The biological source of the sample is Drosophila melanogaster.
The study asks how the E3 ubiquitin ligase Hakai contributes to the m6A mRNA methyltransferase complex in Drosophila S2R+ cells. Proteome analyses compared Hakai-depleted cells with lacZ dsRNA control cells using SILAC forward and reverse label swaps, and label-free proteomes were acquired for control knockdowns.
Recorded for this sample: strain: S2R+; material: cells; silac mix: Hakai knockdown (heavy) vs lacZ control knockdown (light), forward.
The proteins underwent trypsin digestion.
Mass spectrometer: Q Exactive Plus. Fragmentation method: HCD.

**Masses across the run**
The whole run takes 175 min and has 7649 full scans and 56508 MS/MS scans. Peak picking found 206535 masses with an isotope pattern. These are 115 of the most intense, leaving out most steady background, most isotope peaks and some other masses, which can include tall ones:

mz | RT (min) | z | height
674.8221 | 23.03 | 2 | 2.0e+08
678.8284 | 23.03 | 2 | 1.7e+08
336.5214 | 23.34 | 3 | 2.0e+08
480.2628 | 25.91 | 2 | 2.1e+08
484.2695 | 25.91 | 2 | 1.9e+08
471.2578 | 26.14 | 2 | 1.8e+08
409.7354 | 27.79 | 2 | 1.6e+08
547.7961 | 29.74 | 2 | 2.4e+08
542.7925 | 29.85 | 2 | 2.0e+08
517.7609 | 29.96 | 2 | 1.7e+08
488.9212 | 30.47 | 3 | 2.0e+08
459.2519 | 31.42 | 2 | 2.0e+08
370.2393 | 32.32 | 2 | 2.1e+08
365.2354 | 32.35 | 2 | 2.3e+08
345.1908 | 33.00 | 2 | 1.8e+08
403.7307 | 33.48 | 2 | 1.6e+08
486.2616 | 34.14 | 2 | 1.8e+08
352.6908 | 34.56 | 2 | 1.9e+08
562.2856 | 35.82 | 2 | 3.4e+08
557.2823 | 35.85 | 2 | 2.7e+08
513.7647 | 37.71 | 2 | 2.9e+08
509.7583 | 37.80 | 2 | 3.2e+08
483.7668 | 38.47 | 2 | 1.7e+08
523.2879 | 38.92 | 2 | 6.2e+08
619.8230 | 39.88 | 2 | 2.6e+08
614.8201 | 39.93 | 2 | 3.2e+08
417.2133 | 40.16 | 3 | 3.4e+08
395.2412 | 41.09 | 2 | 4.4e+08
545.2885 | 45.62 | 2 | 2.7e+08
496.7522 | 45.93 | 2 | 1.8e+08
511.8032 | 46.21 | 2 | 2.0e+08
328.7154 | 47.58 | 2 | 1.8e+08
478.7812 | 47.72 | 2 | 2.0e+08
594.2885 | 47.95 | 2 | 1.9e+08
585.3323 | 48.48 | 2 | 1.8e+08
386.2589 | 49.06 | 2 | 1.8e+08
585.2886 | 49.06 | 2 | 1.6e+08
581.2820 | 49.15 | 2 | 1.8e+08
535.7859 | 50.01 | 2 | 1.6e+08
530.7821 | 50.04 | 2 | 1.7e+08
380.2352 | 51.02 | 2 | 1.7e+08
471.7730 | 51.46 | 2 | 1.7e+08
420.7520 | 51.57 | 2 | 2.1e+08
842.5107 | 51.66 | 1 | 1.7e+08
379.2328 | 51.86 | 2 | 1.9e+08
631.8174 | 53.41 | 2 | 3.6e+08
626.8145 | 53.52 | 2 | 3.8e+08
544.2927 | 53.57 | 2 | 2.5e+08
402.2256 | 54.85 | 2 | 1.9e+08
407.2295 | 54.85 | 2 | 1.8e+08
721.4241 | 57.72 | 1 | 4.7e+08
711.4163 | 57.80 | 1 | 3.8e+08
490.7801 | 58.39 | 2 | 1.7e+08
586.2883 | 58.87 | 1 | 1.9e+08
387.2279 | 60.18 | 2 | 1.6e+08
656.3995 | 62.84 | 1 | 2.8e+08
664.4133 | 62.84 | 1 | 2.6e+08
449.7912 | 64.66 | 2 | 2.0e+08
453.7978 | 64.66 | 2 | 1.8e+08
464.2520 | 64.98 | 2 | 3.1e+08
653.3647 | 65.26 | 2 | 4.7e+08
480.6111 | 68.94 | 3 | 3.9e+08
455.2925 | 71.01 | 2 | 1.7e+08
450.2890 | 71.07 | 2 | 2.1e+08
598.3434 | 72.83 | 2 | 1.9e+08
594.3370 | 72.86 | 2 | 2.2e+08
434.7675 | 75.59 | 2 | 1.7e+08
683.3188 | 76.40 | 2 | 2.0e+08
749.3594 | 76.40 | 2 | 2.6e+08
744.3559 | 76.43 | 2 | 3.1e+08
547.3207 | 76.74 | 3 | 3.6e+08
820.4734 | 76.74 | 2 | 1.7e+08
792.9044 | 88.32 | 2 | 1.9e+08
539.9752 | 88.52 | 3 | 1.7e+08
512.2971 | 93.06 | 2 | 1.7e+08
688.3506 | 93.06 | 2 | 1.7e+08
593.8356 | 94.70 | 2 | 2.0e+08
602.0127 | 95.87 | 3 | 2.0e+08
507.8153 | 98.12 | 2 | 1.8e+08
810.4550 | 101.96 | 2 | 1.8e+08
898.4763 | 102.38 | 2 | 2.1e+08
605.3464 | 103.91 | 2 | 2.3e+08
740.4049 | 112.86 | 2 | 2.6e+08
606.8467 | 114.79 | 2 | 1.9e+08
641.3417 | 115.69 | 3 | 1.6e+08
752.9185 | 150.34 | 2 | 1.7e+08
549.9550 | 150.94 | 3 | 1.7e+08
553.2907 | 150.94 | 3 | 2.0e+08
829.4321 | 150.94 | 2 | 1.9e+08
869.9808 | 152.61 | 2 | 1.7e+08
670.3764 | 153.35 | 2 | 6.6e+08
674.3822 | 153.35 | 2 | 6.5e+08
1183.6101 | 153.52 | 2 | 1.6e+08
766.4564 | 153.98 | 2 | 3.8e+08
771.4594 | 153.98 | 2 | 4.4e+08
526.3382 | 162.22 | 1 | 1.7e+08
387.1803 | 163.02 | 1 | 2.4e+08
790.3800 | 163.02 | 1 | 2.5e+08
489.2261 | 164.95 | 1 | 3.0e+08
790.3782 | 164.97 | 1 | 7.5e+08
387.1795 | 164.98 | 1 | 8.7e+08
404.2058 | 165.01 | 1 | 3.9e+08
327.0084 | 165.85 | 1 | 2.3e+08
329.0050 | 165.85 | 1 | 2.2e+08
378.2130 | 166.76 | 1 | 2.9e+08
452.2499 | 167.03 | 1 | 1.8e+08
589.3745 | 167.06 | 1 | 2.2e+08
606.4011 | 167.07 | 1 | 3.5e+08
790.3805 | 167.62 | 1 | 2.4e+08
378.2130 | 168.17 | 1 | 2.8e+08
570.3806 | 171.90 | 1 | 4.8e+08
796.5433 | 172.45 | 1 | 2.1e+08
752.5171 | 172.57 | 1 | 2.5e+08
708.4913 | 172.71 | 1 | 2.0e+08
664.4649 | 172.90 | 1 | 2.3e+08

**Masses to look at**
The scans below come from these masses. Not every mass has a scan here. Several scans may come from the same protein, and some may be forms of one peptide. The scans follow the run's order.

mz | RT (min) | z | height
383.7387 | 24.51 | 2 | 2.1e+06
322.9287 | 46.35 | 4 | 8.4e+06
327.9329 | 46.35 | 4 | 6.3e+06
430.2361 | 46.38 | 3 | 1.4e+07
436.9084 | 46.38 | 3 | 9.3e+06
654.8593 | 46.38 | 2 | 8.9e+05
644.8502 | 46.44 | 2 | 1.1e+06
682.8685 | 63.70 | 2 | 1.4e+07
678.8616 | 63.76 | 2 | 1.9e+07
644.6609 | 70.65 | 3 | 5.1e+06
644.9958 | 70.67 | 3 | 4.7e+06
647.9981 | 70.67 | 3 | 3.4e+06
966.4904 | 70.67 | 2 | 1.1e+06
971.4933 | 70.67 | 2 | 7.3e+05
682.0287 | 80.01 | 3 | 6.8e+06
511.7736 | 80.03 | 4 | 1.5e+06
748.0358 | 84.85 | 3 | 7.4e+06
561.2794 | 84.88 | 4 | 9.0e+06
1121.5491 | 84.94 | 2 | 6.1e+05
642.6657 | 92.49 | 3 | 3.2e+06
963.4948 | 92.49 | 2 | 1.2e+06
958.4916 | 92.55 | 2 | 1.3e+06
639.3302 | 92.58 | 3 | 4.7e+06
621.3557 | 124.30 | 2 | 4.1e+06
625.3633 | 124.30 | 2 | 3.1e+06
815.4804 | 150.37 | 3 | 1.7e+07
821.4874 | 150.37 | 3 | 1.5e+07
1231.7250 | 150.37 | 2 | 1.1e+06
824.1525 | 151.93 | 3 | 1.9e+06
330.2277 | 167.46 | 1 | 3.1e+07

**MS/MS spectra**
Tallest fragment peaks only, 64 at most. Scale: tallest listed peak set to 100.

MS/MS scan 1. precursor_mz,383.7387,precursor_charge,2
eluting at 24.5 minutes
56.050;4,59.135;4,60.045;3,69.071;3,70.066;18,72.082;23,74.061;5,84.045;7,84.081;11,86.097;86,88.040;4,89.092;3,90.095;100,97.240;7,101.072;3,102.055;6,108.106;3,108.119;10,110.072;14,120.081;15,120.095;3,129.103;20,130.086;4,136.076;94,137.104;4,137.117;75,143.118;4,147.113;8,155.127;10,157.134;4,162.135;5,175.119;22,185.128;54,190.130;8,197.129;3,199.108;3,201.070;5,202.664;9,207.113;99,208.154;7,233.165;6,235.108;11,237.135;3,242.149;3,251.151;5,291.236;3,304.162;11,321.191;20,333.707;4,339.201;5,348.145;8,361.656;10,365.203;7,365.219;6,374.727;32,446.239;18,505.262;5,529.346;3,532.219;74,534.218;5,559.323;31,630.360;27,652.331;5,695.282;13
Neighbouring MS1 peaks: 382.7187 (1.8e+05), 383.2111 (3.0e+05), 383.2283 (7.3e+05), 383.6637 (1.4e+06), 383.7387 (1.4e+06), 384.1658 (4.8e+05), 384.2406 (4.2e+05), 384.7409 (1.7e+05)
Putative IDs:
1) K[Label:13C(6)15N(2)]ALGFGR[Label:13C(6)15N(4)] (prob. 99%)
Source protein: CG9135 protein (Dmel\CG9135, Q9VMI5)
Interpreted peaks:
86.097: Imm-L/I
120.081: Imm-F
185.128: y(1)
208.154: b(2)
242.149: y(2)
446.239: y(4)
559.323: y(5)
630.360: y(6)

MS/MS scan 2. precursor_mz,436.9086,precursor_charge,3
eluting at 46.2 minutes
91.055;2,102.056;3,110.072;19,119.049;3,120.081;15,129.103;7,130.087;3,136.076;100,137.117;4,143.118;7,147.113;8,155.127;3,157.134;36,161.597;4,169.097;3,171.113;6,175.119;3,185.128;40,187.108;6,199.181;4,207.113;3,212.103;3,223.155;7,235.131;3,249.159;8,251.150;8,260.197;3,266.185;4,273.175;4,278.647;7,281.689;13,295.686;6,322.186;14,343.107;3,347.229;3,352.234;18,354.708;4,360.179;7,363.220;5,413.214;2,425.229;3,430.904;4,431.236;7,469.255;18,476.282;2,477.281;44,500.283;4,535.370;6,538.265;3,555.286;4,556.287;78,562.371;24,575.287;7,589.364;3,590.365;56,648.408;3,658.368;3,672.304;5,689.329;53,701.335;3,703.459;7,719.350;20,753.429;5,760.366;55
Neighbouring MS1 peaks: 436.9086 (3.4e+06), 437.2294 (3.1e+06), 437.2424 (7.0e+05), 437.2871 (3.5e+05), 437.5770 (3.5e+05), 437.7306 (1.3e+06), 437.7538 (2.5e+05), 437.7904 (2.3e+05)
Putative IDs:
1) VR[Label:13C(6)15N(4)]PNLYSFHR[Label:13C(6)15N(4)] (prob. 99%)
Source protein: CG9135 protein (Dmel\CG9135, Q9VMI5)
Interpreted peaks:
110.072: Imm-H
120.081: Imm-F
136.076: Imm-Y
161.597: y(2)++
185.128: y(1)
212.103: int PN
235.131: y(3)++
249.159: b(2)-NH3
266.185: b(2)
278.647: y(4)++
295.686: b(5)++
322.186: y(2)
360.179: y(5)++
430.904: parent-H2O+++
431.236: parent-NH3+++
469.255: y(3)
477.281: b(4)
556.287: y(4)
562.371: a(5)
575.287: int PNLYS
590.365: b(5)
701.335: y(5)-H2O
719.350: y(5)
753.429: b(6)

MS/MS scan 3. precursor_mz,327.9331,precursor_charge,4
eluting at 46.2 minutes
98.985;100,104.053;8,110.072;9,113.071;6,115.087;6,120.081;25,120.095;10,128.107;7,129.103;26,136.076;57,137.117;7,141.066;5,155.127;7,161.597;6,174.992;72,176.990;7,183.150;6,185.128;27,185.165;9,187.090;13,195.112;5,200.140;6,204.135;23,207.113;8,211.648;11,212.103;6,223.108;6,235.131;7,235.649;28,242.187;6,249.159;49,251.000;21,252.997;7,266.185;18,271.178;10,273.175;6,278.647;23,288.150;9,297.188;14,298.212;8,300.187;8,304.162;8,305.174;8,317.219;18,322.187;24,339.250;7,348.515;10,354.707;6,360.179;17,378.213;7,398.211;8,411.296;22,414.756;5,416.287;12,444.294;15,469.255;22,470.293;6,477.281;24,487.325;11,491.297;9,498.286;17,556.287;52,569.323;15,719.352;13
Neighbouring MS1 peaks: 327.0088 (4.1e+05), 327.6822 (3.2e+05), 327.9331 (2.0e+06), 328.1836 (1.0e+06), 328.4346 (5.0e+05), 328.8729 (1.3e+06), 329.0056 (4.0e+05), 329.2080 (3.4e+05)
Same neutral mass as scan 2, in a different charge state and at about the same time. The peaks in common include that scan's y(2), y(2)++, y(3), y(3)++, y(4), y(4)++, y(5) and y(5)++.
Putative IDs:
1) VR[Label:13C(6)15N(4)]PNLYSFHR[Label:13C(6)15N(4)] (prob. 99%)
Source protein: CG9135 protein (Dmel\CG9135, Q9VMI5)
Interpreted peaks:
110.072: Imm-H
120.081: Imm-F
136.076: Imm-Y
161.597: y(2)++
185.128: y(1)
235.131: y(3)++
249.159: b(2)-NH3
266.185: b(2)
278.647: y(4)++
322.187: y(2)
348.515: y(8)+++
360.179: y(5)++
378.213: int R[Label:13C(6)15N(4)]PN
469.255: y(3)
477.281: b(4)
491.297: int R[Label:13C(6)15N(4)]PNL
556.287: y(4)
719.352: y(5)

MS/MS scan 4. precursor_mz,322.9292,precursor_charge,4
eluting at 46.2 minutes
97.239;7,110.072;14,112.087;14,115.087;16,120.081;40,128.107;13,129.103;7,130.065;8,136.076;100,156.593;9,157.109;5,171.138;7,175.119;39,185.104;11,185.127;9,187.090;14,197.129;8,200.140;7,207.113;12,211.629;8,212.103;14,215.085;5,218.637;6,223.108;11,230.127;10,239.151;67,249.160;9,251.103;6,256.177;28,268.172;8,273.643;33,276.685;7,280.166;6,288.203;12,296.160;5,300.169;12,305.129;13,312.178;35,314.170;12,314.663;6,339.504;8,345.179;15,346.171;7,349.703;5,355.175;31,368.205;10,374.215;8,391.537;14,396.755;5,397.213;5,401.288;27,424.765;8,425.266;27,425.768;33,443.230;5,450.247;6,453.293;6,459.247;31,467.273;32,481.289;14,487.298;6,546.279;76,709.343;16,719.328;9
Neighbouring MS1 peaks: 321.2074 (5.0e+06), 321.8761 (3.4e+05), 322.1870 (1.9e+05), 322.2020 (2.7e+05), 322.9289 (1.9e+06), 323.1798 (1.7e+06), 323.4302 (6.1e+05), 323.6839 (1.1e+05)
Putative IDs:
1) VRPNLYSFHR (prob. 99%)
Source protein: CG9135 protein (Dmel\CG9135, Q9VMI5)
Interpreted peaks:
110.072: Imm-H
112.087: Imm-R-NH3
120.081: Imm-F
136.076: Imm-Y
156.593: y(2)++
157.109: y(1)-H2O
175.119: y(1)
212.103: int PN
223.108: int YS-CO
230.127: y(3)++
239.151: b(2)-NH3
251.103: int YS
256.177: b(2)
273.643: y(4)++
312.178: y(2)
345.179: y(8)+++
346.171: y(5)-H2O++
355.175: y(5)++
368.205: int RPN
397.213: y(9)+++
450.247: b(4)-NH3
459.247: y(3)
467.273: b(4)
481.289: int RPNL
546.279: y(4)
709.343: y(5)

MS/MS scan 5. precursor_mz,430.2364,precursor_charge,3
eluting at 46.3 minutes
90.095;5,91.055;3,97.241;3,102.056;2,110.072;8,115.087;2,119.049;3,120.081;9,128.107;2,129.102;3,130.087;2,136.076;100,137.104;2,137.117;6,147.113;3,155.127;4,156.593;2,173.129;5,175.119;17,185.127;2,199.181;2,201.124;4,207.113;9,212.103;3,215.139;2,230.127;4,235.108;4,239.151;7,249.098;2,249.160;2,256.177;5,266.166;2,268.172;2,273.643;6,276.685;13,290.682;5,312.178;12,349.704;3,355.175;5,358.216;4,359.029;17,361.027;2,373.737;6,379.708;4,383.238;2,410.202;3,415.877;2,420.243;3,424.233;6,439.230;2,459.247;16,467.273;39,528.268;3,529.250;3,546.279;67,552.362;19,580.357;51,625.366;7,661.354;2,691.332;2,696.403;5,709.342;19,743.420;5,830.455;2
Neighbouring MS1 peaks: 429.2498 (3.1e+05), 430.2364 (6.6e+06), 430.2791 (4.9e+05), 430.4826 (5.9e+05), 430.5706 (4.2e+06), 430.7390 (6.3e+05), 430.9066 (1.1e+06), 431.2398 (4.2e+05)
The same neutral mass as scan 4, in a different charge state and at about the same time. Recurring here: scan 4's y(2), y(2)++, y(3), y(3)++, y(4), y(4)++, y(5) and y(5)++.
Putative IDs:
1) VRPNLYSFHR (prob. 99%)
Source protein: CG9135 protein (Dmel\CG9135, Q9VMI5)
Interpreted peaks:
110.072: Imm-H
120.081: Imm-F
136.076: Imm-Y
156.593: y(2)++
175.119: y(1)
207.113: int SF-CO
212.103: int PN
230.127: y(3)++
235.108: int SF
239.151: b(2)-NH3
256.177: b(2)
273.643: y(4)++
290.682: b(5)++
312.178: y(2)
355.175: y(5)++
424.233: parent-H2O+++
459.247: y(3)
467.273: b(4)
528.268: y(4)-H2O
529.250: y(4)-NH3
546.279: y(4)
552.362: a(5)
580.357: b(5)
691.332: y(5)-H2O
709.342: y(5)
743.420: b(6)
830.455: b(7)

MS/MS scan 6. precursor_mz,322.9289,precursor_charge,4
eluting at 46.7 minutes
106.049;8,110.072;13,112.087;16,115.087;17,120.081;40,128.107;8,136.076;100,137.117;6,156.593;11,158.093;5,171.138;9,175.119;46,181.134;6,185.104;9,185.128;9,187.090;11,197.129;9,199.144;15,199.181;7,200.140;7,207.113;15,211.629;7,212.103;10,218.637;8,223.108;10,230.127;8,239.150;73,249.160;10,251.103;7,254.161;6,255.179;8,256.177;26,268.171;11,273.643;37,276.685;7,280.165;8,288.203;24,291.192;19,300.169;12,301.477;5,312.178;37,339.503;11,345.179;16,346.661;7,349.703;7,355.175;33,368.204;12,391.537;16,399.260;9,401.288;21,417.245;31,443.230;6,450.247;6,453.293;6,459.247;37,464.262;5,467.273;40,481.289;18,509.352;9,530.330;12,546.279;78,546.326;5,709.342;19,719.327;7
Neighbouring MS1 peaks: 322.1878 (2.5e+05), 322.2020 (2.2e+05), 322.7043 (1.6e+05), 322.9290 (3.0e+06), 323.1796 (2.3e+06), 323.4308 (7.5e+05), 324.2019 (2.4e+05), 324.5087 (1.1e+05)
Same neutral mass as scan 5, at another charge and at about the same time. Recurring here: that scan's y(2), y(2)++, y(3), y(3)++, y(4), y(4)++, y(5) and y(5)++.
Putative IDs:
1) VRPNLYSFHR (prob. 99%)
Source protein: CG9135 protein (Dmel\CG9135, Q9VMI5)
Interpreted peaks:
110.072: Imm-H
112.087: Imm-R-NH3
120.081: Imm-F
136.076: Imm-Y
156.593: y(2)++
158.093: y(1)-NH3
175.119: y(1)
212.103: int PN
223.108: int YS-CO
230.127: y(3)++
239.150: b(2)-NH3
251.103: int YS
254.161: int RP
256.177: b(2)
273.643: y(4)++
312.178: y(2)
345.179: y(8)+++
346.661: y(5)-NH3++
355.175: y(5)++
368.204: int RPN
450.247: b(4)-NH3
459.247: y(3)
467.273: b(4)
481.289: int RPNL
546.279: y(4)
709.342: y(5)

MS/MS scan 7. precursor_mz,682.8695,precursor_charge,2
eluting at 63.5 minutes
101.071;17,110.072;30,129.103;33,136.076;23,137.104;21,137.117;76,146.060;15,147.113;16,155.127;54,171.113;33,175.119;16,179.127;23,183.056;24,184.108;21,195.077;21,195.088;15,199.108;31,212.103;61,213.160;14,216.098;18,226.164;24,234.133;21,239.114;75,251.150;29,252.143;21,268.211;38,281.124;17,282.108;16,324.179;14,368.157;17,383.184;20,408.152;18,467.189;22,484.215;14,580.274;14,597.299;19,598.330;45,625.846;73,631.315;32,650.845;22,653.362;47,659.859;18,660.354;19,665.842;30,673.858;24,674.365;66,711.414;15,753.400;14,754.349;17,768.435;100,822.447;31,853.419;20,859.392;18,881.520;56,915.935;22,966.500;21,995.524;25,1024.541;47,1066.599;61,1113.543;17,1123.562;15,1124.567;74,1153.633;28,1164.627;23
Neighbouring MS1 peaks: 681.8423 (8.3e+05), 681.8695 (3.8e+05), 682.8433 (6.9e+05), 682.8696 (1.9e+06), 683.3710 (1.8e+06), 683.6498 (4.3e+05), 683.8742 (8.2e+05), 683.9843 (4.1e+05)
Putative IDs:
1) NPSGQLGLSQDIK[Label:13C(6)15N(2)] (prob. 99%)
Source protein: CG9135 protein (Dmel\CG9135, Q9VMI5)
Interpreted peaks:
101.071: Imm-Q
137.117: y(1)-H2O
155.127: y(1)
184.108: a(2)
195.077: b(2)-NH3
212.103: b(2)
268.211: y(2)
281.124: b(3)-H2O
282.108: b(3)-NH3
467.189: b(5)-NH3
484.215: b(5)
580.274: b(6)-NH3
597.299: b(6)
598.330: y(5)
625.846: y(12)++
673.858: parent-H2O++
711.414: y(6)
768.435: y(7)
881.520: y(8)
1066.599: y(10)
1153.633: y(11)

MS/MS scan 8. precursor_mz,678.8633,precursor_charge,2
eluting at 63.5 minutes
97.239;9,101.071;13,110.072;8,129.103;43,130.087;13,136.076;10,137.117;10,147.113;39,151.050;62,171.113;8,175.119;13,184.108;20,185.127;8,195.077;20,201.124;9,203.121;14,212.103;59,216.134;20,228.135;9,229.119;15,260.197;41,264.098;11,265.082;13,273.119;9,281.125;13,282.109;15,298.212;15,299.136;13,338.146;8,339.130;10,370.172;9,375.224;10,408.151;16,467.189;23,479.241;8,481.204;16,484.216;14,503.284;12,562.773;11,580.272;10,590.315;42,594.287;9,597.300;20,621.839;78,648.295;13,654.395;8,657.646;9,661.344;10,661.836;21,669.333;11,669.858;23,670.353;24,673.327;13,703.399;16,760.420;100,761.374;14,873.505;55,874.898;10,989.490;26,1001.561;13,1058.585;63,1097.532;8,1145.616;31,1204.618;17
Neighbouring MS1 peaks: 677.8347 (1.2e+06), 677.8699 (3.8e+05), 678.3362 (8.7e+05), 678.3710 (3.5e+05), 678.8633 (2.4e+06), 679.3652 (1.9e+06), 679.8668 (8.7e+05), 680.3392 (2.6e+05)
Compared with scan 7, this peptide measures about 8.01 Da lighter. The peaks in common include that scan's b(2), b(5) and b(6). Shifted by that mass: that scan's y(1) to 147.113, y(2) to 260.197, y(5) to 590.315, y(6) to 703.399, y(7) to 760.420.
Putative IDs:
1) NPSGQLGLSQDIK (prob. 99%)
Source protein: CG9135 protein (Dmel\CG9135, Q9VMI5)
Interpreted peaks:
101.071: Imm-Q
129.103: y(1)-H2O
130.087: y(1)-NH3
147.113: y(1)
171.113: int LG
184.108: a(2)
195.077: b(2)-NH3
201.124: int LS
212.103: b(2)
229.119: int DI
260.197: y(2)
273.119: int SGQ
281.125: b(3)-H2O
282.109: b(3)-NH3
299.136: b(3)
338.146: b(4)-H2O
339.130: b(4)-NH3
370.172: int PSGQ
375.224: y(3)
467.189: b(5)-NH3
484.216: b(5)
503.284: y(4)
580.272: b(6)-NH3
590.315: y(5)
597.300: b(6)
621.839: y(12)++
669.858: parent-H2O++
670.353: parent-NH3++
703.399: y(6)
760.420: y(7)
873.505: y(8)
1001.561: y(9)
1058.585: y(10)
1097.532: b(11)
1145.616: y(11)

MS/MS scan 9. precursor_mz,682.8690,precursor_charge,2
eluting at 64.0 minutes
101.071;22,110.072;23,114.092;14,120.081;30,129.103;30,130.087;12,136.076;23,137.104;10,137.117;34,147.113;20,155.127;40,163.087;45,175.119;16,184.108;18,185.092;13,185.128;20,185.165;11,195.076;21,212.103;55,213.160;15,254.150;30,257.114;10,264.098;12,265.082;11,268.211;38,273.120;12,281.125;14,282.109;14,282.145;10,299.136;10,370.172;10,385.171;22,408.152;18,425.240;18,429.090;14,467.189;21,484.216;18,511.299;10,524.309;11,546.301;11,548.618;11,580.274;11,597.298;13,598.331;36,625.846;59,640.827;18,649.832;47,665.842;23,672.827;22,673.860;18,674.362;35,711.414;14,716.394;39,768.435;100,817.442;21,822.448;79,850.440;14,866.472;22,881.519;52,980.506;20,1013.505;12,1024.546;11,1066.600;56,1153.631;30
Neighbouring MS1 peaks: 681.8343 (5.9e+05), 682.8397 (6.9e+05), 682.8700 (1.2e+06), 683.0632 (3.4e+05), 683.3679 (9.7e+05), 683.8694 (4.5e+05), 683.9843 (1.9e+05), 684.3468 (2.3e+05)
Same precursor as scan 7 and at about the same time. Recurring here: that scan's y(2), y(5), y(6), y(7), y(8), y(10), y(11) and y(12)++.
Putative IDs:
1) NPSGQLGLSQDIK[Label:13C(6)15N(2)] (prob. 99%)
Source protein: CG9135 protein (Dmel\CG9135, Q9VMI5)
Interpreted peaks:
101.071: Imm-Q
137.117: y(1)-H2O
155.127: y(1)
184.108: a(2)
185.092: int PS
195.076: b(2)-NH3
212.103: b(2)
268.211: y(2)
273.120: int SGQ
281.125: b(3)-H2O
282.109: b(3)-NH3
299.136: b(3)
370.172: int PSGQ
467.189: b(5)-NH3
484.216: b(5)
511.299: y(4)
580.274: b(6)-NH3
597.298: b(6)
598.331: y(5)
625.846: y(12)++
673.860: parent-H2O++
711.414: y(6)
768.435: y(7)
881.519: y(8)
1066.600: y(10)
1153.631: y(11)

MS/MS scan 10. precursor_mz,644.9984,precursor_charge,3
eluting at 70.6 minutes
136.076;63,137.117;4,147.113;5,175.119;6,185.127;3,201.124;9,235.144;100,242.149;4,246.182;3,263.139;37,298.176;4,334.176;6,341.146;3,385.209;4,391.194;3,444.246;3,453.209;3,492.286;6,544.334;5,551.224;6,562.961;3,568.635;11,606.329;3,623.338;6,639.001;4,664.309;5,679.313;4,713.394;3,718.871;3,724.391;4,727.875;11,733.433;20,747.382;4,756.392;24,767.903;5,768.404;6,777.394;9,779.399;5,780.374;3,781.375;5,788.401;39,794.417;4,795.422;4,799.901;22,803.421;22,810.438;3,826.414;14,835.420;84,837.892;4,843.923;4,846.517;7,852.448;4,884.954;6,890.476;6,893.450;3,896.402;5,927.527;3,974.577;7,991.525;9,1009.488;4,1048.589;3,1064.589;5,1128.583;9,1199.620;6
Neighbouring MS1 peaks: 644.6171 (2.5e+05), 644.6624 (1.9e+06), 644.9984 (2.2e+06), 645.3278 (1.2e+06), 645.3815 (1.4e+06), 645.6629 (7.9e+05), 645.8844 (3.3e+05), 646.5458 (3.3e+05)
Putative IDs:
1) YVASGPSAAHTILINM[Oxidation]DR selected as M+1 (prob. 99%)
Source protein: CG9135 protein (Dmel\CG9135, Q9VMI5)
Interpreted peaks:
136.076: Imm-Y
175.119: y(1)
235.144: a(2)
263.139: b(2)
334.176: b(3)
551.224: y(4)
664.309: y(5)
713.394: y(6)-CH4SO
718.871: y(13)-H2O++
724.391: y(14)-CH4SO++
727.875: y(13)++
747.382: y(14)-H2O++
756.392: y(14)++
767.903: y(15)-CH4SO++
768.404: y(15)-CH4SO++ iso1
777.394: y(6)
799.901: y(15)++
803.421: y(16)-CH4SO++
826.414: y(16)-H2O++
835.420: y(16)++
884.954: y(17)++
890.476: y(7)
927.527: y(8)-CH4SO
991.525: y(8)
1064.589: y(9)-CH4SO
1128.583: y(9)
1199.620: y(10)

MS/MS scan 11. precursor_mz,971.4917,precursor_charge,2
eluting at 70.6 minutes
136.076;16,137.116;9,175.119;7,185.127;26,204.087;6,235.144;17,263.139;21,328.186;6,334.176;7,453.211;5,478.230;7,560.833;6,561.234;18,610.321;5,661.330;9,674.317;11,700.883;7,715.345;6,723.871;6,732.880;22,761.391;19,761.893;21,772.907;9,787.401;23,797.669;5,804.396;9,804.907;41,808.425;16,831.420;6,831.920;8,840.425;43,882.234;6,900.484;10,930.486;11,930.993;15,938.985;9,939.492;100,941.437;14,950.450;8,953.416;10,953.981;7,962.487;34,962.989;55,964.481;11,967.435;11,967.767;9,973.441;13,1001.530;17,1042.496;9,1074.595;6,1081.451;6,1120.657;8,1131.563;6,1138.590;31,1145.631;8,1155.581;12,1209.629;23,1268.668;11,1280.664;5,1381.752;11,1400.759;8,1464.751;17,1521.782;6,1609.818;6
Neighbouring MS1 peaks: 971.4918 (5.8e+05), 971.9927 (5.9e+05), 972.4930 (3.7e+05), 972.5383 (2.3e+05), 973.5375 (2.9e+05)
Putative IDs:
1) YVASGPSAAHTILINM[Oxidation]DR[Label:13C(6)15N(4)] (prob. 99%)
Source protein: CG9135 protein (Dmel\CG9135, Q9VMI5)
Interpreted peaks:
136.076: Imm-Y
185.127: y(1)
235.144: a(2)
263.139: b(2)
334.176: b(3)
478.230: b(5)
561.234: y(4)
610.321: y(5)-CH4SO
674.317: y(5)
700.883: y(13)-CH4SO++
715.345: b(8)-H2O
723.871: y(13)-H2O++
732.880: y(13)++
761.391: y(14)++
761.893: y(14)++ iso1
772.907: y(15)-CH4SO++
787.401: y(6)
804.396: b(9)
804.907: y(15)++
808.425: y(16)-CH4SO++
831.420: y(16)-H2O++
831.920: y(16)-NH3++
840.425: y(16)++
900.484: y(7)
939.492: parent-CH4SO++
962.487: parent-H2O++
962.989: parent-H2O++ iso1
1001.530: y(8)
1042.496: b(11)
1074.595: y(9)-CH4SO
1138.590: y(9)
1145.631: y(10)-CH4SO
1155.581: b(12)
1209.629: y(10)
1268.668: b(13)
1280.664: y(11)
1381.752: b(14)
1400.759: y(13)-CH4SO
1464.751: y(13)
1521.782: y(14)

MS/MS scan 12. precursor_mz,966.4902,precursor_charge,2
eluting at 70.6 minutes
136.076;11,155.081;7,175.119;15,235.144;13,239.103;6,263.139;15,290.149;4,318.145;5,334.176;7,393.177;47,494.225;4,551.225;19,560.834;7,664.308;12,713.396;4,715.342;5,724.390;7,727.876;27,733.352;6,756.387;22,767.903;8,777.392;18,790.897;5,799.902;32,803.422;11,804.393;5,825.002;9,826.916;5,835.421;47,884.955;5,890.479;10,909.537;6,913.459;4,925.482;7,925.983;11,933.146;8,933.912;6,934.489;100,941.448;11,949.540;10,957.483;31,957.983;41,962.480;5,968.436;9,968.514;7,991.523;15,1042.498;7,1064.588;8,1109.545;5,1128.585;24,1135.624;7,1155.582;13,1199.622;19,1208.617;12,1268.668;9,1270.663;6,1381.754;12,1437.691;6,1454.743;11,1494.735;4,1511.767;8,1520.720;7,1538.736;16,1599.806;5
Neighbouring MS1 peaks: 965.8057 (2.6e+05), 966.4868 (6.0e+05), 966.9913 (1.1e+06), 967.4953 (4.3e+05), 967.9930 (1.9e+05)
Against scan 11, the neutral mass is about 10.00 Da lighter. Recurring here: that scan's b(2), b(3), b(9), b(11), b(12), b(13) and b(14). Shifted by that mass: that scan's y(1) to 175.119, y(4) to 551.225, y(5) to 664.308, y(6) to 777.392, y(7) to 890.479.
Putative IDs:
1) YVASGPSAAHTILINM[Oxidation]DR (prob. 99%)
Source protein: CG9135 protein (Dmel\CG9135, Q9VMI5)
Interpreted peaks:
136.076: Imm-Y
155.081: int GP
175.119: y(1)
235.144: a(2)
263.139: b(2)
290.149: y(2)
334.176: b(3)
551.225: y(4)
664.308: y(5)
713.396: y(6)-CH4SO
715.342: b(8)-H2O
724.390: y(14)-CH4SO++
727.876: y(13)++
733.352: b(8)
756.387: y(14)++
767.903: y(15)-CH4SO++
777.392: y(6)
790.897: y(15)-H2O++
799.902: y(15)++
803.422: y(16)-CH4SO++
804.393: b(9)
826.916: y(16)-NH3++
835.421: y(16)++
884.955: y(17)++
890.479: y(7)
913.459: a(10)
934.489: parent-CH4SO++
941.448: b(10)
957.483: parent-H2O++
957.983: parent-NH3++
991.523: y(8)
1042.498: b(11)
1064.588: y(9)-CH4SO
1128.585: y(9)
1135.624: y(10)-CH4SO
1155.582: b(12)
1199.622: y(10)
1268.668: b(13)
1270.663: y(11)
1381.754: b(14)
1454.743: y(13)
1494.735: y(14)-NH3
1511.767: y(14)

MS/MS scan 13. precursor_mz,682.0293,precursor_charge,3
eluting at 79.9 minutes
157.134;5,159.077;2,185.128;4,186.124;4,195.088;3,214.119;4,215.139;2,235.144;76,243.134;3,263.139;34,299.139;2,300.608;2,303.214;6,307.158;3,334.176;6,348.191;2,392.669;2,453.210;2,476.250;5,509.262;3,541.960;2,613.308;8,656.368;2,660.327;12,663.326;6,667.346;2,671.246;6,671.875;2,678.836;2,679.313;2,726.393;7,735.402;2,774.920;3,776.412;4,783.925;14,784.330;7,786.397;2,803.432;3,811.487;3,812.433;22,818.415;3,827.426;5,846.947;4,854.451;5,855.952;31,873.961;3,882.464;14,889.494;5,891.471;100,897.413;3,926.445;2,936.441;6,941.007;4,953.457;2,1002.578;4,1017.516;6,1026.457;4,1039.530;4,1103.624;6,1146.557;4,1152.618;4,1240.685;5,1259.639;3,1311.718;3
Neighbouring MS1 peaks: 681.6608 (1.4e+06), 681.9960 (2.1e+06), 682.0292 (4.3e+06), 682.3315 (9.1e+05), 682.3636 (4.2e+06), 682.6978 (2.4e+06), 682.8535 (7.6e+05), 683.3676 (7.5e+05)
Against scan 12, this peptide measures about 112.10 Da heavier. Recurring here: scan 12's b(2) and b(3). Shifted by that mass: scan 12's y(4) to 663.326 (y(5) here), y(5) to 776.412 (y(6) here), y(6) to 889.494 (y(7) here), y(7) to 1002.578 (y(8) here), y(8) to 1103.624 (y(9) here).
Putative IDs:
1) YVASGPSAAHTILINMDRK (prob. 99%)
Source protein: CG9135 protein (Dmel\CG9135, Q9VMI5)
Interpreted peaks:
159.077: int AS
215.139: int TI
235.144: a(2)
263.139: b(2)
303.214: y(2)
334.176: b(3)
656.368: y(11)++
663.326: y(5)
726.393: y(13)-H2O++
735.402: y(13)++
774.920: y(14)-H2O++
776.412: y(6)
783.925: y(14)++
803.432: y(15)-H2O++
812.433: y(15)++
846.947: y(16)-H2O++
855.952: y(16)++
882.464: y(17)-H2O++
889.494: y(7)
891.471: y(17)++
941.007: y(18)++
1002.578: y(8)
1103.624: y(9)
1240.685: y(10)
1311.718: y(11)

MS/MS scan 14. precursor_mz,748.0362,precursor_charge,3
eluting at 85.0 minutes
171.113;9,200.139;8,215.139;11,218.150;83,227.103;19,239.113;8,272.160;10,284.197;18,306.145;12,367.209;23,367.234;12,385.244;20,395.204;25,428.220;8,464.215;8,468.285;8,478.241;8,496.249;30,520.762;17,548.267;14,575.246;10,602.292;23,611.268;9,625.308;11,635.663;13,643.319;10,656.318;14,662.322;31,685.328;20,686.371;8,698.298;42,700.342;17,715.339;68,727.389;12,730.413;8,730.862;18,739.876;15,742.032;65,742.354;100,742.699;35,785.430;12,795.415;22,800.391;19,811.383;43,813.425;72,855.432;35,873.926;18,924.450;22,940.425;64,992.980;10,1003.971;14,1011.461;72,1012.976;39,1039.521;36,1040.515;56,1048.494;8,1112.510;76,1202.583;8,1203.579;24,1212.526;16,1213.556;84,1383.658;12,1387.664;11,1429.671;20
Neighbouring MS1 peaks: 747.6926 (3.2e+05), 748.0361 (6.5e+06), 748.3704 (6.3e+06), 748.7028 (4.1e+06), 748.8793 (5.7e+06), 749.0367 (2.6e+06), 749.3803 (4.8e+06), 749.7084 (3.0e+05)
Putative IDs:
1) GSLHTFGLPEYGQLGHNTDAK (prob. 99%)
Source protein: CG9135 protein (Dmel\CG9135, Q9VMI5)
Interpreted peaks:
200.139: y(2)-H2O
218.150: y(2)
227.103: int PE
239.113: int HT
306.145: int TFG
367.209: a(4)
395.204: b(4)
428.220: y(8)++
478.241: b(5)-H2O
496.249: b(5)
520.762: y(10)++
548.267: y(5)
575.246: int PEYGQ
602.292: y(11)++
625.308: b(6)-H2O
643.319: b(6)
662.322: y(18)+++
685.328: y(6)
700.342: b(7)
715.339: y(13)++
742.032: parent-H2O+++
742.354: y(7)
785.430: a(8)
795.415: b(8)-H2O
800.391: y(15)++
813.425: b(8)
855.432: y(8)
873.926: y(16)++
924.450: y(17)++
992.980: y(18)++
1003.971: b(19)-H2O++
1012.976: b(19)++
1039.521: b(10)
1040.515: y(10)
1048.494: b(20)++
1202.583: b(11)
1203.579: y(11)
1387.664: b(13)
1429.671: y(13)
Probable second peptide in the scan: LGITTAEISDGYEK (2+), giving b(2) 171.113, b(3) 284.197, b(4) 385.244, y(5) 611.268, b(7) 686.371, y(6) 698.298, y(7) 811.383, y(8) 940.425, y(9) 1011.461, y(10) 1112.510, y(11) 1213.556, y(13) 1383.658

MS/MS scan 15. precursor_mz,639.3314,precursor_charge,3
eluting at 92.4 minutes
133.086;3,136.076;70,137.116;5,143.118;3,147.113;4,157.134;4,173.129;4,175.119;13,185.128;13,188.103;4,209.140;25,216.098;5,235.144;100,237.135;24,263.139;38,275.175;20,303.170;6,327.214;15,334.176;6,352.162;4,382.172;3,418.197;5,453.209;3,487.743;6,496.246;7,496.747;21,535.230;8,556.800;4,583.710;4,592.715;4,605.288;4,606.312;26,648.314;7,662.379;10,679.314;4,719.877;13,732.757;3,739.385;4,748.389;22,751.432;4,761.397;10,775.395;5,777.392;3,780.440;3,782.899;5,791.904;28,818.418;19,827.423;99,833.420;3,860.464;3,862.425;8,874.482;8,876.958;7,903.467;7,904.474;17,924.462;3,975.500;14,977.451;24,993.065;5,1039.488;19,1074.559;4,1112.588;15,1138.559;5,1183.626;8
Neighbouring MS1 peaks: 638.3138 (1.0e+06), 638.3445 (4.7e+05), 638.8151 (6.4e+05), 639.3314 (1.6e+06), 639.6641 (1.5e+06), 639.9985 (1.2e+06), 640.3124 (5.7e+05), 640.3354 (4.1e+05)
Relative to scan 12, the neutral mass is about 15.99 Da lighter. Shared peaks include scan 12's b(2), b(3) and y(1). Moved by the same mass: that scan's y(4) to 535.230, y(5) to 648.314, y(6) to 761.397, y(7) to 874.482, y(9) to 1112.588.
Putative IDs:
1) YVASGPSAAHTILINMDR (prob. 99%)
Source protein: CG9135 protein (Dmel\CG9135, Q9VMI5)
Interpreted peaks:
136.076: Imm-Y
175.119: y(1)
216.098: int ASG
235.144: a(2)
263.139: b(2)
334.176: b(3)
535.230: y(4)
556.800: y(9)++
648.314: y(5)
719.877: y(13)++
761.397: y(6)
782.899: y(15)-H2O++
791.904: y(15)++
818.418: y(16)-H2O++
827.423: y(16)++
862.425: b(17)-H2O++
874.482: y(7)
876.958: y(17)++
1112.588: y(9)
1183.626: y(10)
Probable second peptide in the scan: HVDFGDILGM[Oxidation]R (2+), giving b(2) 237.135, b(3) 352.162, y(7) 777.392, y(8) 924.462, y(9) 1039.488, y(10) 1138.559

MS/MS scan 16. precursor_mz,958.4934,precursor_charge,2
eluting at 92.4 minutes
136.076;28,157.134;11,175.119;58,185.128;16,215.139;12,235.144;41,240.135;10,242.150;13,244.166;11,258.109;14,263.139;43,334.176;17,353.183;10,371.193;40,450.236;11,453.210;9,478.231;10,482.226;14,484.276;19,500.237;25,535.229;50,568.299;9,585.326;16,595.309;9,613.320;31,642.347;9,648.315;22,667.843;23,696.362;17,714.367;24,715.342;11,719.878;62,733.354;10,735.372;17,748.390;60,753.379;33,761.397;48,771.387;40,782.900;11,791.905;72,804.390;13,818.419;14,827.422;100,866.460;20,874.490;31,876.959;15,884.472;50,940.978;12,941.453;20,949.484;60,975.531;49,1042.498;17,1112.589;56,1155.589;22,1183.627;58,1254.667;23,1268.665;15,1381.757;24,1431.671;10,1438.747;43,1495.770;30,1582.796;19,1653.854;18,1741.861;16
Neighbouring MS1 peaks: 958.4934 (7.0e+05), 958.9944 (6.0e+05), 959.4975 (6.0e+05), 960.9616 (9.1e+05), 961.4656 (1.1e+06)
The same neutral mass as scan 15, in a different charge state and at about the same time. Recurring here: that scan's y(6), y(7), y(9), y(10), y(13)++, y(15)++, y(16)++ and y(17)++.
Putative IDs:
1) YVASGPSAAHTILINMDR (prob. 99%)
Source protein: CG9135 protein (Dmel\CG9135, Q9VMI5)
Interpreted peaks:
136.076: Imm-Y
175.119: y(1)
215.139: int TI
235.144: a(2)
263.139: b(2)
334.176: b(3)
450.236: a(5)
478.231: b(5)
535.229: y(4)
648.315: y(5)
715.342: b(8)-H2O
719.878: y(13)++
733.354: b(8)
761.397: y(6)
782.900: y(15)-H2O++
791.905: y(15)++
804.390: b(9)
818.419: y(16)-H2O++
827.422: y(16)++
874.490: y(7)
876.959: y(17)++
941.453: b(10)
949.484: parent-H2O++
975.531: y(8)
1042.498: b(11)
1112.589: y(9)
1155.589: b(12)
1183.627: y(10)
1254.667: y(11)
1268.665: b(13)
1381.757: b(14)
1438.747: y(13)
1582.796: y(15)
1653.854: y(16)
1741.861: b(17)

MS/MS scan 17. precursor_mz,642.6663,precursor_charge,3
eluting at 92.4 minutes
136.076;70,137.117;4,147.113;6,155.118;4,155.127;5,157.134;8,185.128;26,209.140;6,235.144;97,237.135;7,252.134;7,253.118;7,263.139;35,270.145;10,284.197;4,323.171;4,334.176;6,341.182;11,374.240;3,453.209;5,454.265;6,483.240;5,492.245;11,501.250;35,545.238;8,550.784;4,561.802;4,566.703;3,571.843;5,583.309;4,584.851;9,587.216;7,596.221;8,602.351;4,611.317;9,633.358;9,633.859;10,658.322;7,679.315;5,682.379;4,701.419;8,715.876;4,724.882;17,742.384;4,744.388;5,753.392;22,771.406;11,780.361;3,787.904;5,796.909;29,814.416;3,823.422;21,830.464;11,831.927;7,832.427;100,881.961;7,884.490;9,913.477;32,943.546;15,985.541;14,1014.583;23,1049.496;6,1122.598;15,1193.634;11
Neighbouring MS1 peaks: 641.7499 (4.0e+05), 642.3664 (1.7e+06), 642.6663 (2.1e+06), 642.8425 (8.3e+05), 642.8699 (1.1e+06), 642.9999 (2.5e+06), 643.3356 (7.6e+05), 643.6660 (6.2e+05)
Against scan 15, this peptide measures about 10.00 Da heavier. The peaks in common include scan 15's b(2) and b(3). Shifted by that mass: scan 15's y(1) to 185.128, y(4) to 545.238, y(5) to 658.322, y(6) to 771.406, y(7) to 884.490.
Putative IDs:
1) YVASGPSAAHTILINMDR[Label:13C(6)15N(4)] (prob. 99%)
Source protein: CG9135 protein (Dmel\CG9135, Q9VMI5)
Interpreted peaks:
136.076: Imm-Y
185.128: y(1)
235.144: a(2)
263.139: b(2)
334.176: b(3)
545.238: y(4)
561.802: y(9)++
658.322: y(5)
682.379: b(14)-H2O++
715.876: y(13)-H2O++
724.882: y(13)++
744.388: y(14)-H2O++
753.392: y(14)++
771.406: y(6)
787.904: y(15)-H2O++
796.909: y(15)++
823.422: y(16)-H2O++
832.427: y(16)++
881.961: y(17)++
884.490: y(7)
985.541: y(8)
1122.598: y(9)
1193.634: y(10)

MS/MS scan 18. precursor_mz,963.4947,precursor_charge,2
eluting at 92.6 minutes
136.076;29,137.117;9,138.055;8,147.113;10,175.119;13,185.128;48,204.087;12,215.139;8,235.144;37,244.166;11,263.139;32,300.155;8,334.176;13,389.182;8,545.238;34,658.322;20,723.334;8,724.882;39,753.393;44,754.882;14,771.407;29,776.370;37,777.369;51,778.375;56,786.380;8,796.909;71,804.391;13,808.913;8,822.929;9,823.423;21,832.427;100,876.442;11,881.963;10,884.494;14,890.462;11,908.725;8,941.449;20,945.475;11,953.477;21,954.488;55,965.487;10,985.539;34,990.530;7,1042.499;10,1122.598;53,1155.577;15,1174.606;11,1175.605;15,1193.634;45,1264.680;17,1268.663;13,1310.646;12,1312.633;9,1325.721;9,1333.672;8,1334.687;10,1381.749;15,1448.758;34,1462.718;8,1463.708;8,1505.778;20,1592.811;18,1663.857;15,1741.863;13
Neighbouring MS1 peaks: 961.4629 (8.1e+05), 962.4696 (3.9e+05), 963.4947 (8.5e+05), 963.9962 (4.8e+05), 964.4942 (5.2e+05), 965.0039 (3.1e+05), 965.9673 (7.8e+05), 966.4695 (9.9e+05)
The same neutral mass as scan 17, in a different charge state and at about the same time. Recurring here: that scan's y(8), y(9), y(10), y(13)++, y(14)++, y(15)++, y(16)++ and y(17)++.
Putative IDs:
1) YVASGPSAAHTILINMDR[Label:13C(6)15N(4)] (prob. 99%)
Source protein: CG9135 protein (Dmel\CG9135, Q9VMI5)
Interpreted peaks:
136.076: Imm-Y
185.128: y(1)
215.139: int TI
235.144: a(2)
263.139: b(2)
300.155: y(2)
334.176: b(3)
545.238: y(4)
658.322: y(5)
724.882: y(13)++
753.393: y(14)++
771.407: y(6)
786.380: b(9)-H2O
796.909: y(15)++
804.391: b(9)
823.423: y(16)-H2O++
832.427: y(16)++
881.963: y(17)++
884.494: y(7)
941.449: b(10)
954.488: parent-H2O++
985.539: y(8)
1042.499: b(11)
1122.598: y(9)
1155.577: b(12)
1193.634: y(10)
1264.680: y(11)
1268.663: b(13)
1334.687: y(12)-NH3
1381.749: b(14)
1448.758: y(13)
1505.778: y(14)
1592.811: y(15)
1663.857: y(16)
1741.863: b(17)

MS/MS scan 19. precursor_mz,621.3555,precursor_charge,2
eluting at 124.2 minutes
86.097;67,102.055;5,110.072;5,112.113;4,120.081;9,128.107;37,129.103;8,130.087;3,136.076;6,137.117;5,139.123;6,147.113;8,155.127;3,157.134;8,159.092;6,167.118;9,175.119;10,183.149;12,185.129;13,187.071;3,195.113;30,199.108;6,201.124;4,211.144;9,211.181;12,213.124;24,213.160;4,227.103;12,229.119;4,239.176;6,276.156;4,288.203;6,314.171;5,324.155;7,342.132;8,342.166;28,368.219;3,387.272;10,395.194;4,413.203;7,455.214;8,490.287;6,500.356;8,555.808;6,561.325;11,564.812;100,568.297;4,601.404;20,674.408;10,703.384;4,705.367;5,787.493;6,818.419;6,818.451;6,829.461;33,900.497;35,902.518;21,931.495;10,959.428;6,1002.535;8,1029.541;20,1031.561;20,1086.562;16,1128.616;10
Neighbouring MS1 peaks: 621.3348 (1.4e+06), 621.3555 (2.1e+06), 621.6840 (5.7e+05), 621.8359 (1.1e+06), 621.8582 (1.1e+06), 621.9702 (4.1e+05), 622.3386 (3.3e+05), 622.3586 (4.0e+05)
Putative IDs:
1) LPEDLLATLEK (prob. 99%)
Source protein: CG9135 protein (Dmel\CG9135, Q9VMI5)
Interpreted peaks:
86.097: Imm-L/I
102.055: Imm-E
129.103: y(1)-H2O
130.087: y(1)-NH3
147.113: y(1)
183.149: a(2)
211.144: b(2)
276.156: y(2)
342.132: int PED
455.214: b(4)
490.287: y(4)
555.808: y(10)-H2O++
561.325: y(5)
564.812: y(10)++
568.297: b(5)
674.408: y(6)
787.493: y(7)
902.518: y(8)
1031.561: y(9)
1128.616: y(10)

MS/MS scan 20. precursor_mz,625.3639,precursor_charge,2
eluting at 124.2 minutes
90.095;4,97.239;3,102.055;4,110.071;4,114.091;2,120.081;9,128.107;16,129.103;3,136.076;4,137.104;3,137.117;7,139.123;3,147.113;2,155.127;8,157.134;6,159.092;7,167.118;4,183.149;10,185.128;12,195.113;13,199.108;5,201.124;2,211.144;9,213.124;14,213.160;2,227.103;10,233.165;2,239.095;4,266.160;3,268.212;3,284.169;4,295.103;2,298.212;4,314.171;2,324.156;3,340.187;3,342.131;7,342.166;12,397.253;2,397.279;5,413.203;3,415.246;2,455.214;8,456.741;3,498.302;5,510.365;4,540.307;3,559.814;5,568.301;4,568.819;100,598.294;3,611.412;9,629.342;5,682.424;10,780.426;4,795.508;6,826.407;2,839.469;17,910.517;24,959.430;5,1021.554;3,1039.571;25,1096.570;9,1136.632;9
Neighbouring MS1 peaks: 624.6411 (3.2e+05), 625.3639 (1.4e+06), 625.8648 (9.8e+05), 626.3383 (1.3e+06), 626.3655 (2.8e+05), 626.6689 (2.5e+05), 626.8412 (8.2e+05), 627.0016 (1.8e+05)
Compared with scan 19, this peptide measures about 8.02 Da heavier. Recurring here: scan 19's b(2), b(4) and b(5). Moved by the same mass: scan 19's y(1) to 155.127, y(2) to 284.169, y(4) to 498.302, y(6) to 682.424, y(7) to 795.508.
Putative IDs:
1) LPEDLLATLEK[Label:13C(6)15N(2)] (prob. 99%)
Source protein: CG9135 protein (Dmel\CG9135, Q9VMI5)
Interpreted peaks:
102.055: Imm-E
137.117: y(1)-H2O
155.127: y(1)
157.134: int LA-CO
183.149: a(2)
185.128: int LA
199.108: int PE-CO
211.144: b(2)
227.103: int PE
266.160: y(2)-H2O
284.169: y(2)
298.212: int LLA
340.187: b(3)
342.131: int PED
397.253: y(3)
455.214: b(4)
498.302: y(4)
540.307: a(5)
559.814: y(10)-H2O++
568.301: b(5)
568.819: y(10)++
682.424: y(6)
795.508: y(7)
1039.571: y(9)
1136.632: y(10)

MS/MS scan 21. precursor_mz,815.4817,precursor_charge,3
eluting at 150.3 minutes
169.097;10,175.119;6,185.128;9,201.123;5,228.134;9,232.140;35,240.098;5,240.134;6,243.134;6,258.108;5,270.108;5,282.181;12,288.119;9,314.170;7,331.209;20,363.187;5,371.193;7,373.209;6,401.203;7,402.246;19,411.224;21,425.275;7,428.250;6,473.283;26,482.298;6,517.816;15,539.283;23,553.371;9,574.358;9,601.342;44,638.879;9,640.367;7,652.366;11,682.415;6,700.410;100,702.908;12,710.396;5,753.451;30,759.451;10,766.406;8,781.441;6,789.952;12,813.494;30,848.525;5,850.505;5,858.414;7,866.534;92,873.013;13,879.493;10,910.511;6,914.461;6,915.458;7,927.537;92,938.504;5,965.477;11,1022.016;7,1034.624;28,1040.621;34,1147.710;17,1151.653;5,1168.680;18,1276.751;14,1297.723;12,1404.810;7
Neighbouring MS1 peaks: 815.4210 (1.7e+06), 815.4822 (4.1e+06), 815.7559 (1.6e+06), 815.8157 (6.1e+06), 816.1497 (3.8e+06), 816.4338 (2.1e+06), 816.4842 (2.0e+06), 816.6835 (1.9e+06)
Putative IDs:
1) LAEKPTIIPALEQLNIVQAAVGR (prob. 99%)
Source protein: CG9135 protein (Dmel\CG9135, Q9VMI5)
Interpreted peaks:
169.097: int PA
175.119: y(1)
185.128: b(2)
228.134: int LN
232.140: y(2)
240.098: int EQ-H2O
243.134: int LE
258.108: int EQ
282.181: int IPA
314.170: b(3)
331.209: y(3)
371.193: int LEQ
402.246: y(4)
411.224: int PALE
425.275: int PTII
473.283: y(5)
482.298: b(9)++
517.816: b(10)++
539.283: int PALEQ
574.358: b(11)++
601.342: y(6)
638.879: b(12)++
640.367: b(6)
652.366: int PALEQL
700.410: y(7)
702.908: b(13)++
753.451: b(7)
759.451: b(14)++
781.441: y(15)-NH3++
789.952: y(15)++
813.494: y(8)
848.525: b(8)-H2O
866.534: b(8)
873.013: b(16)++
910.511: y(9)-NH3
927.537: y(9)
1034.624: b(10)
1040.621: y(10)
1147.710: b(11)
1151.653: y(11)-NH3
1168.680: y(11)
1276.751: b(12)
1297.723: y(12)
1404.810: b(13)

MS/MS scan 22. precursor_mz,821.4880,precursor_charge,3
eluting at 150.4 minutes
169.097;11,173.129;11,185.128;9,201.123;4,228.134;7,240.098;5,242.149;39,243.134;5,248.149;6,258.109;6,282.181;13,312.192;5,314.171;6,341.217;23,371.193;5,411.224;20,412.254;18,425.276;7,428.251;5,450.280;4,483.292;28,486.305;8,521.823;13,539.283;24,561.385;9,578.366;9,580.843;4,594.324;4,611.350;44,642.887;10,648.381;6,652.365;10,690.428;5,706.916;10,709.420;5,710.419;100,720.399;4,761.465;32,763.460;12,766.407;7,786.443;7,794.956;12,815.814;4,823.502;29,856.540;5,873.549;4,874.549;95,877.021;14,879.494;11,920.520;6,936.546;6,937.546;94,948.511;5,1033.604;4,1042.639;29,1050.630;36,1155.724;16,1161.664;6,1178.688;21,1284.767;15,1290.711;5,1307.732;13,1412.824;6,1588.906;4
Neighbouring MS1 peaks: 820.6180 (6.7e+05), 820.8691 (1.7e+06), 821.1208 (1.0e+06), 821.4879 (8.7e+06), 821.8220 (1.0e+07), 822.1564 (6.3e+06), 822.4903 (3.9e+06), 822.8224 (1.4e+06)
Putative IDs:
1) LAEK[Label:13C(6)15N(2)]PTIIPALEQLNIVQAAVGR[Label:13C(6)15N(4)] (prob. 99%)
Source protein: CG9135 protein (Dmel\CG9135, Q9VMI5)
Interpreted peaks:
169.097: int PA
185.128: b(2)
228.134: int LN
240.098: int EQ-H2O
242.149: y(2)
243.134: int LE
258.109: int EQ
282.181: int IPA
312.192: int PTI
314.171: b(3)
341.217: y(3)
371.193: int LEQ
411.224: int PALE
412.254: y(4)
425.276: int PTII
450.280: b(4)
483.292: y(5)
486.305: b(9)++
521.823: b(10)++
539.283: int PALEQ
578.366: b(11)++
594.324: y(6)-NH3
611.350: y(6)
642.887: b(12)++
648.381: b(6)
652.365: int PALEQL
706.916: b(13)++
710.419: y(7)
761.465: b(7)
763.460: b(14)++
786.443: y(15)-NH3++
794.956: y(15)++
815.814: parent-NH3+++
823.502: y(8)
856.540: b(8)-H2O
874.549: b(8)
877.021: b(16)++
920.520: y(9)-NH3
937.546: y(9)
1033.604: y(10)-NH3
1042.639: b(10)
1050.630: y(10)
1155.724: b(11)
1161.664: y(11)-NH3
1178.688: y(11)
1284.767: b(12)
1290.711: y(12)-NH3
1307.732: y(12)
1412.824: b(13)
1588.906: y(15)

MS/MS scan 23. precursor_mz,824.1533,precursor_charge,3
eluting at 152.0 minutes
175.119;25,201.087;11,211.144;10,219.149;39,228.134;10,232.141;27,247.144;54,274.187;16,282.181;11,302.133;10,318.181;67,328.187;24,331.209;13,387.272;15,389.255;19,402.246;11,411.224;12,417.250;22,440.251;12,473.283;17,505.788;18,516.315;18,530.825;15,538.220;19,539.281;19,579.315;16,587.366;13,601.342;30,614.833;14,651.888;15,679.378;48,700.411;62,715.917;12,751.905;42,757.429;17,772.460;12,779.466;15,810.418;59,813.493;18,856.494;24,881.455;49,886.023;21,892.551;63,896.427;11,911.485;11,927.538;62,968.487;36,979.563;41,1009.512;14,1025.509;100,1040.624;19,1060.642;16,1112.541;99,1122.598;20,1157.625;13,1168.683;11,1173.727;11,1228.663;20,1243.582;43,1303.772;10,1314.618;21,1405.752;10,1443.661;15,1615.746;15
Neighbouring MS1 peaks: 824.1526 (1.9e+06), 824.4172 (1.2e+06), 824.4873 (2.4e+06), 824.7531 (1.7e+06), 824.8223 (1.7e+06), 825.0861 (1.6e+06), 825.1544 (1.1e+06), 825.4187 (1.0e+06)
Relative to scan 21, the neutral mass is about 26.01 Da heavier. Recurring here: scan 21's y(4), y(5), y(6), y(7), y(8), y(9), y(10) and y(11). Shifted by that mass, divided by the ion's charge: that scan's b(2) to 211.144, b(7) to 779.466, b(8) to 892.551, b(10) to 1060.642, b(10)++ to 530.825.
Putative IDs:
1) [Delta:H(2)C(2)]-LAEKPTIIPALEQLNIVQAAVGR (prob. 70%)
Source protein: CG9135 protein (Dmel\CG9135, Q9VMI5), if the peptide is right
Interpreted peaks:
175.119: y(1)
211.144: b(2)
228.134: int AVG
232.141: y(2)
282.181: int IPA
331.209: y(3)
402.246: y(4)
411.224: int PALE
473.283: y(5)
530.825: b(10)++
539.281: int PALEQ
587.366: b(11)++
601.342: y(6)
651.888: b(12)++
700.411: y(7)
715.917: b(13)++
772.460: b(14)++
779.466: b(7)
813.493: y(8)
886.023: b(16)++
892.551: b(8)
927.538: y(9)
1040.624: y(10)
1060.642: b(10)
1168.683: y(11)
1173.727: b(11)

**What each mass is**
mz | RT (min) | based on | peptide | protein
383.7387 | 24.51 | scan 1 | K[Label:13C(6)15N(2)]ALGFGR[Label:13C(6)15N(4)] | CG9135 protein (Q9VMI5)
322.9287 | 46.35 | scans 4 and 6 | VRPNLYSFHR | CG9135 protein (Q9VMI5)
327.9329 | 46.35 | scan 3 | VR[Label:13C(6)15N(4)]PNLYSFHR[Label:13C(6)15N(4)] | CG9135 protein (Q9VMI5)
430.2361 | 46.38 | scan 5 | VRPNLYSFHR | CG9135 protein (Q9VMI5)
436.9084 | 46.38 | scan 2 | VR[Label:13C(6)15N(4)]PNLYSFHR[Label:13C(6)15N(4)] | CG9135 protein (Q9VMI5)
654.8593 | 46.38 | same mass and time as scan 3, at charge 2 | VR[Label:13C(6)15N(4)]PNLYSFHR[Label:13C(6)15N(4)] | CG9135 protein (Q9VMI5)
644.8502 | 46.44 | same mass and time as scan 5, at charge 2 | VRPNLYSFHR | CG9135 protein (Q9VMI5)
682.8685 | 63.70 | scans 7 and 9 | NPSGQLGLSQDIK[Label:13C(6)15N(2)] | CG9135 protein (Q9VMI5)
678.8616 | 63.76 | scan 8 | NPSGQLGLSQDIK | CG9135 protein (Q9VMI5)
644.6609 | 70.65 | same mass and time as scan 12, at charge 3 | YVASGPSAAHTILINM[Oxidation]DR | CG9135 protein (Q9VMI5)
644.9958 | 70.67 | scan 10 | YVASGPSAAHTILINM[Oxidation]DR selected as M+1 | CG9135 protein (Q9VMI5)
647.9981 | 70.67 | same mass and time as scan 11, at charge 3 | YVASGPSAAHTILINM[Oxidation]DR[Label:13C(6)15N(4)] | CG9135 protein (Q9VMI5)
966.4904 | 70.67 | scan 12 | YVASGPSAAHTILINM[Oxidation]DR | CG9135 protein (Q9VMI5)
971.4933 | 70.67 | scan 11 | YVASGPSAAHTILINM[Oxidation]DR[Label:13C(6)15N(4)] | CG9135 protein (Q9VMI5)
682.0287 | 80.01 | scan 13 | YVASGPSAAHTILINMDRK | CG9135 protein (Q9VMI5)
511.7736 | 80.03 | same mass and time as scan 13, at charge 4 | YVASGPSAAHTILINMDRK | CG9135 protein (Q9VMI5)
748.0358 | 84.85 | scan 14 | GSLHTFGLPEYGQLGHNTDAK | CG9135 protein (Q9VMI5)
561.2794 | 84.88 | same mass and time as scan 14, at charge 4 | GSLHTFGLPEYGQLGHNTDAK | CG9135 protein (Q9VMI5)
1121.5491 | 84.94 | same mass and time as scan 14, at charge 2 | GSLHTFGLPEYGQLGHNTDAK | CG9135 protein (Q9VMI5)
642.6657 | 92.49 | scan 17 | YVASGPSAAHTILINMDR[Label:13C(6)15N(4)] | CG9135 protein (Q9VMI5)
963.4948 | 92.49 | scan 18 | YVASGPSAAHTILINMDR[Label:13C(6)15N(4)] | CG9135 protein (Q9VMI5)
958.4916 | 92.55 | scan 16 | YVASGPSAAHTILINMDR | CG9135 protein (Q9VMI5)
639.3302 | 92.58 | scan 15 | YVASGPSAAHTILINMDR | CG9135 protein (Q9VMI5)
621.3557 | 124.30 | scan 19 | LPEDLLATLEK | CG9135 protein (Q9VMI5)
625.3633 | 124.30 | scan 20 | LPEDLLATLEK[Label:13C(6)15N(2)] | CG9135 protein (Q9VMI5)
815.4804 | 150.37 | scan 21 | LAEKPTIIPALEQLNIVQAAVGR | CG9135 protein (Q9VMI5)
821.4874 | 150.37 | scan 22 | LAEK[Label:13C(6)15N(2)]PTIIPALEQLNIVQAAVGR[Label:13C(6)15N(4)] | CG9135 protein (Q9VMI5)
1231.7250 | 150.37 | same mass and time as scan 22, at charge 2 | LAEK[Label:13C(6)15N(2)]PTIIPALEQLNIVQAAVGR[Label:13C(6)15N(4)] | CG9135 protein (Q9VMI5)
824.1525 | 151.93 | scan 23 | [Delta:H(2)C(2)]-LAEKPTIIPALEQLNIVQAAVGR (uncertain) | CG9135 protein (Q9VMI5), if the peptide is right
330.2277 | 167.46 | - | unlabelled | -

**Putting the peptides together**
- Scans 1, 2, 3, 4, 5, 6, 7, 8, 9, 10, 11, 12, 13, 14, 15, 16, 17, 18, 19, 20, 21 and 22: 8 peptides of CG9135 protein (Dmel\CG9135, Q9VMI5). These scans cover residues 64-74, 101-110, 118-178 and 240-260 of its 487 residues. Scan 23 may belong here too.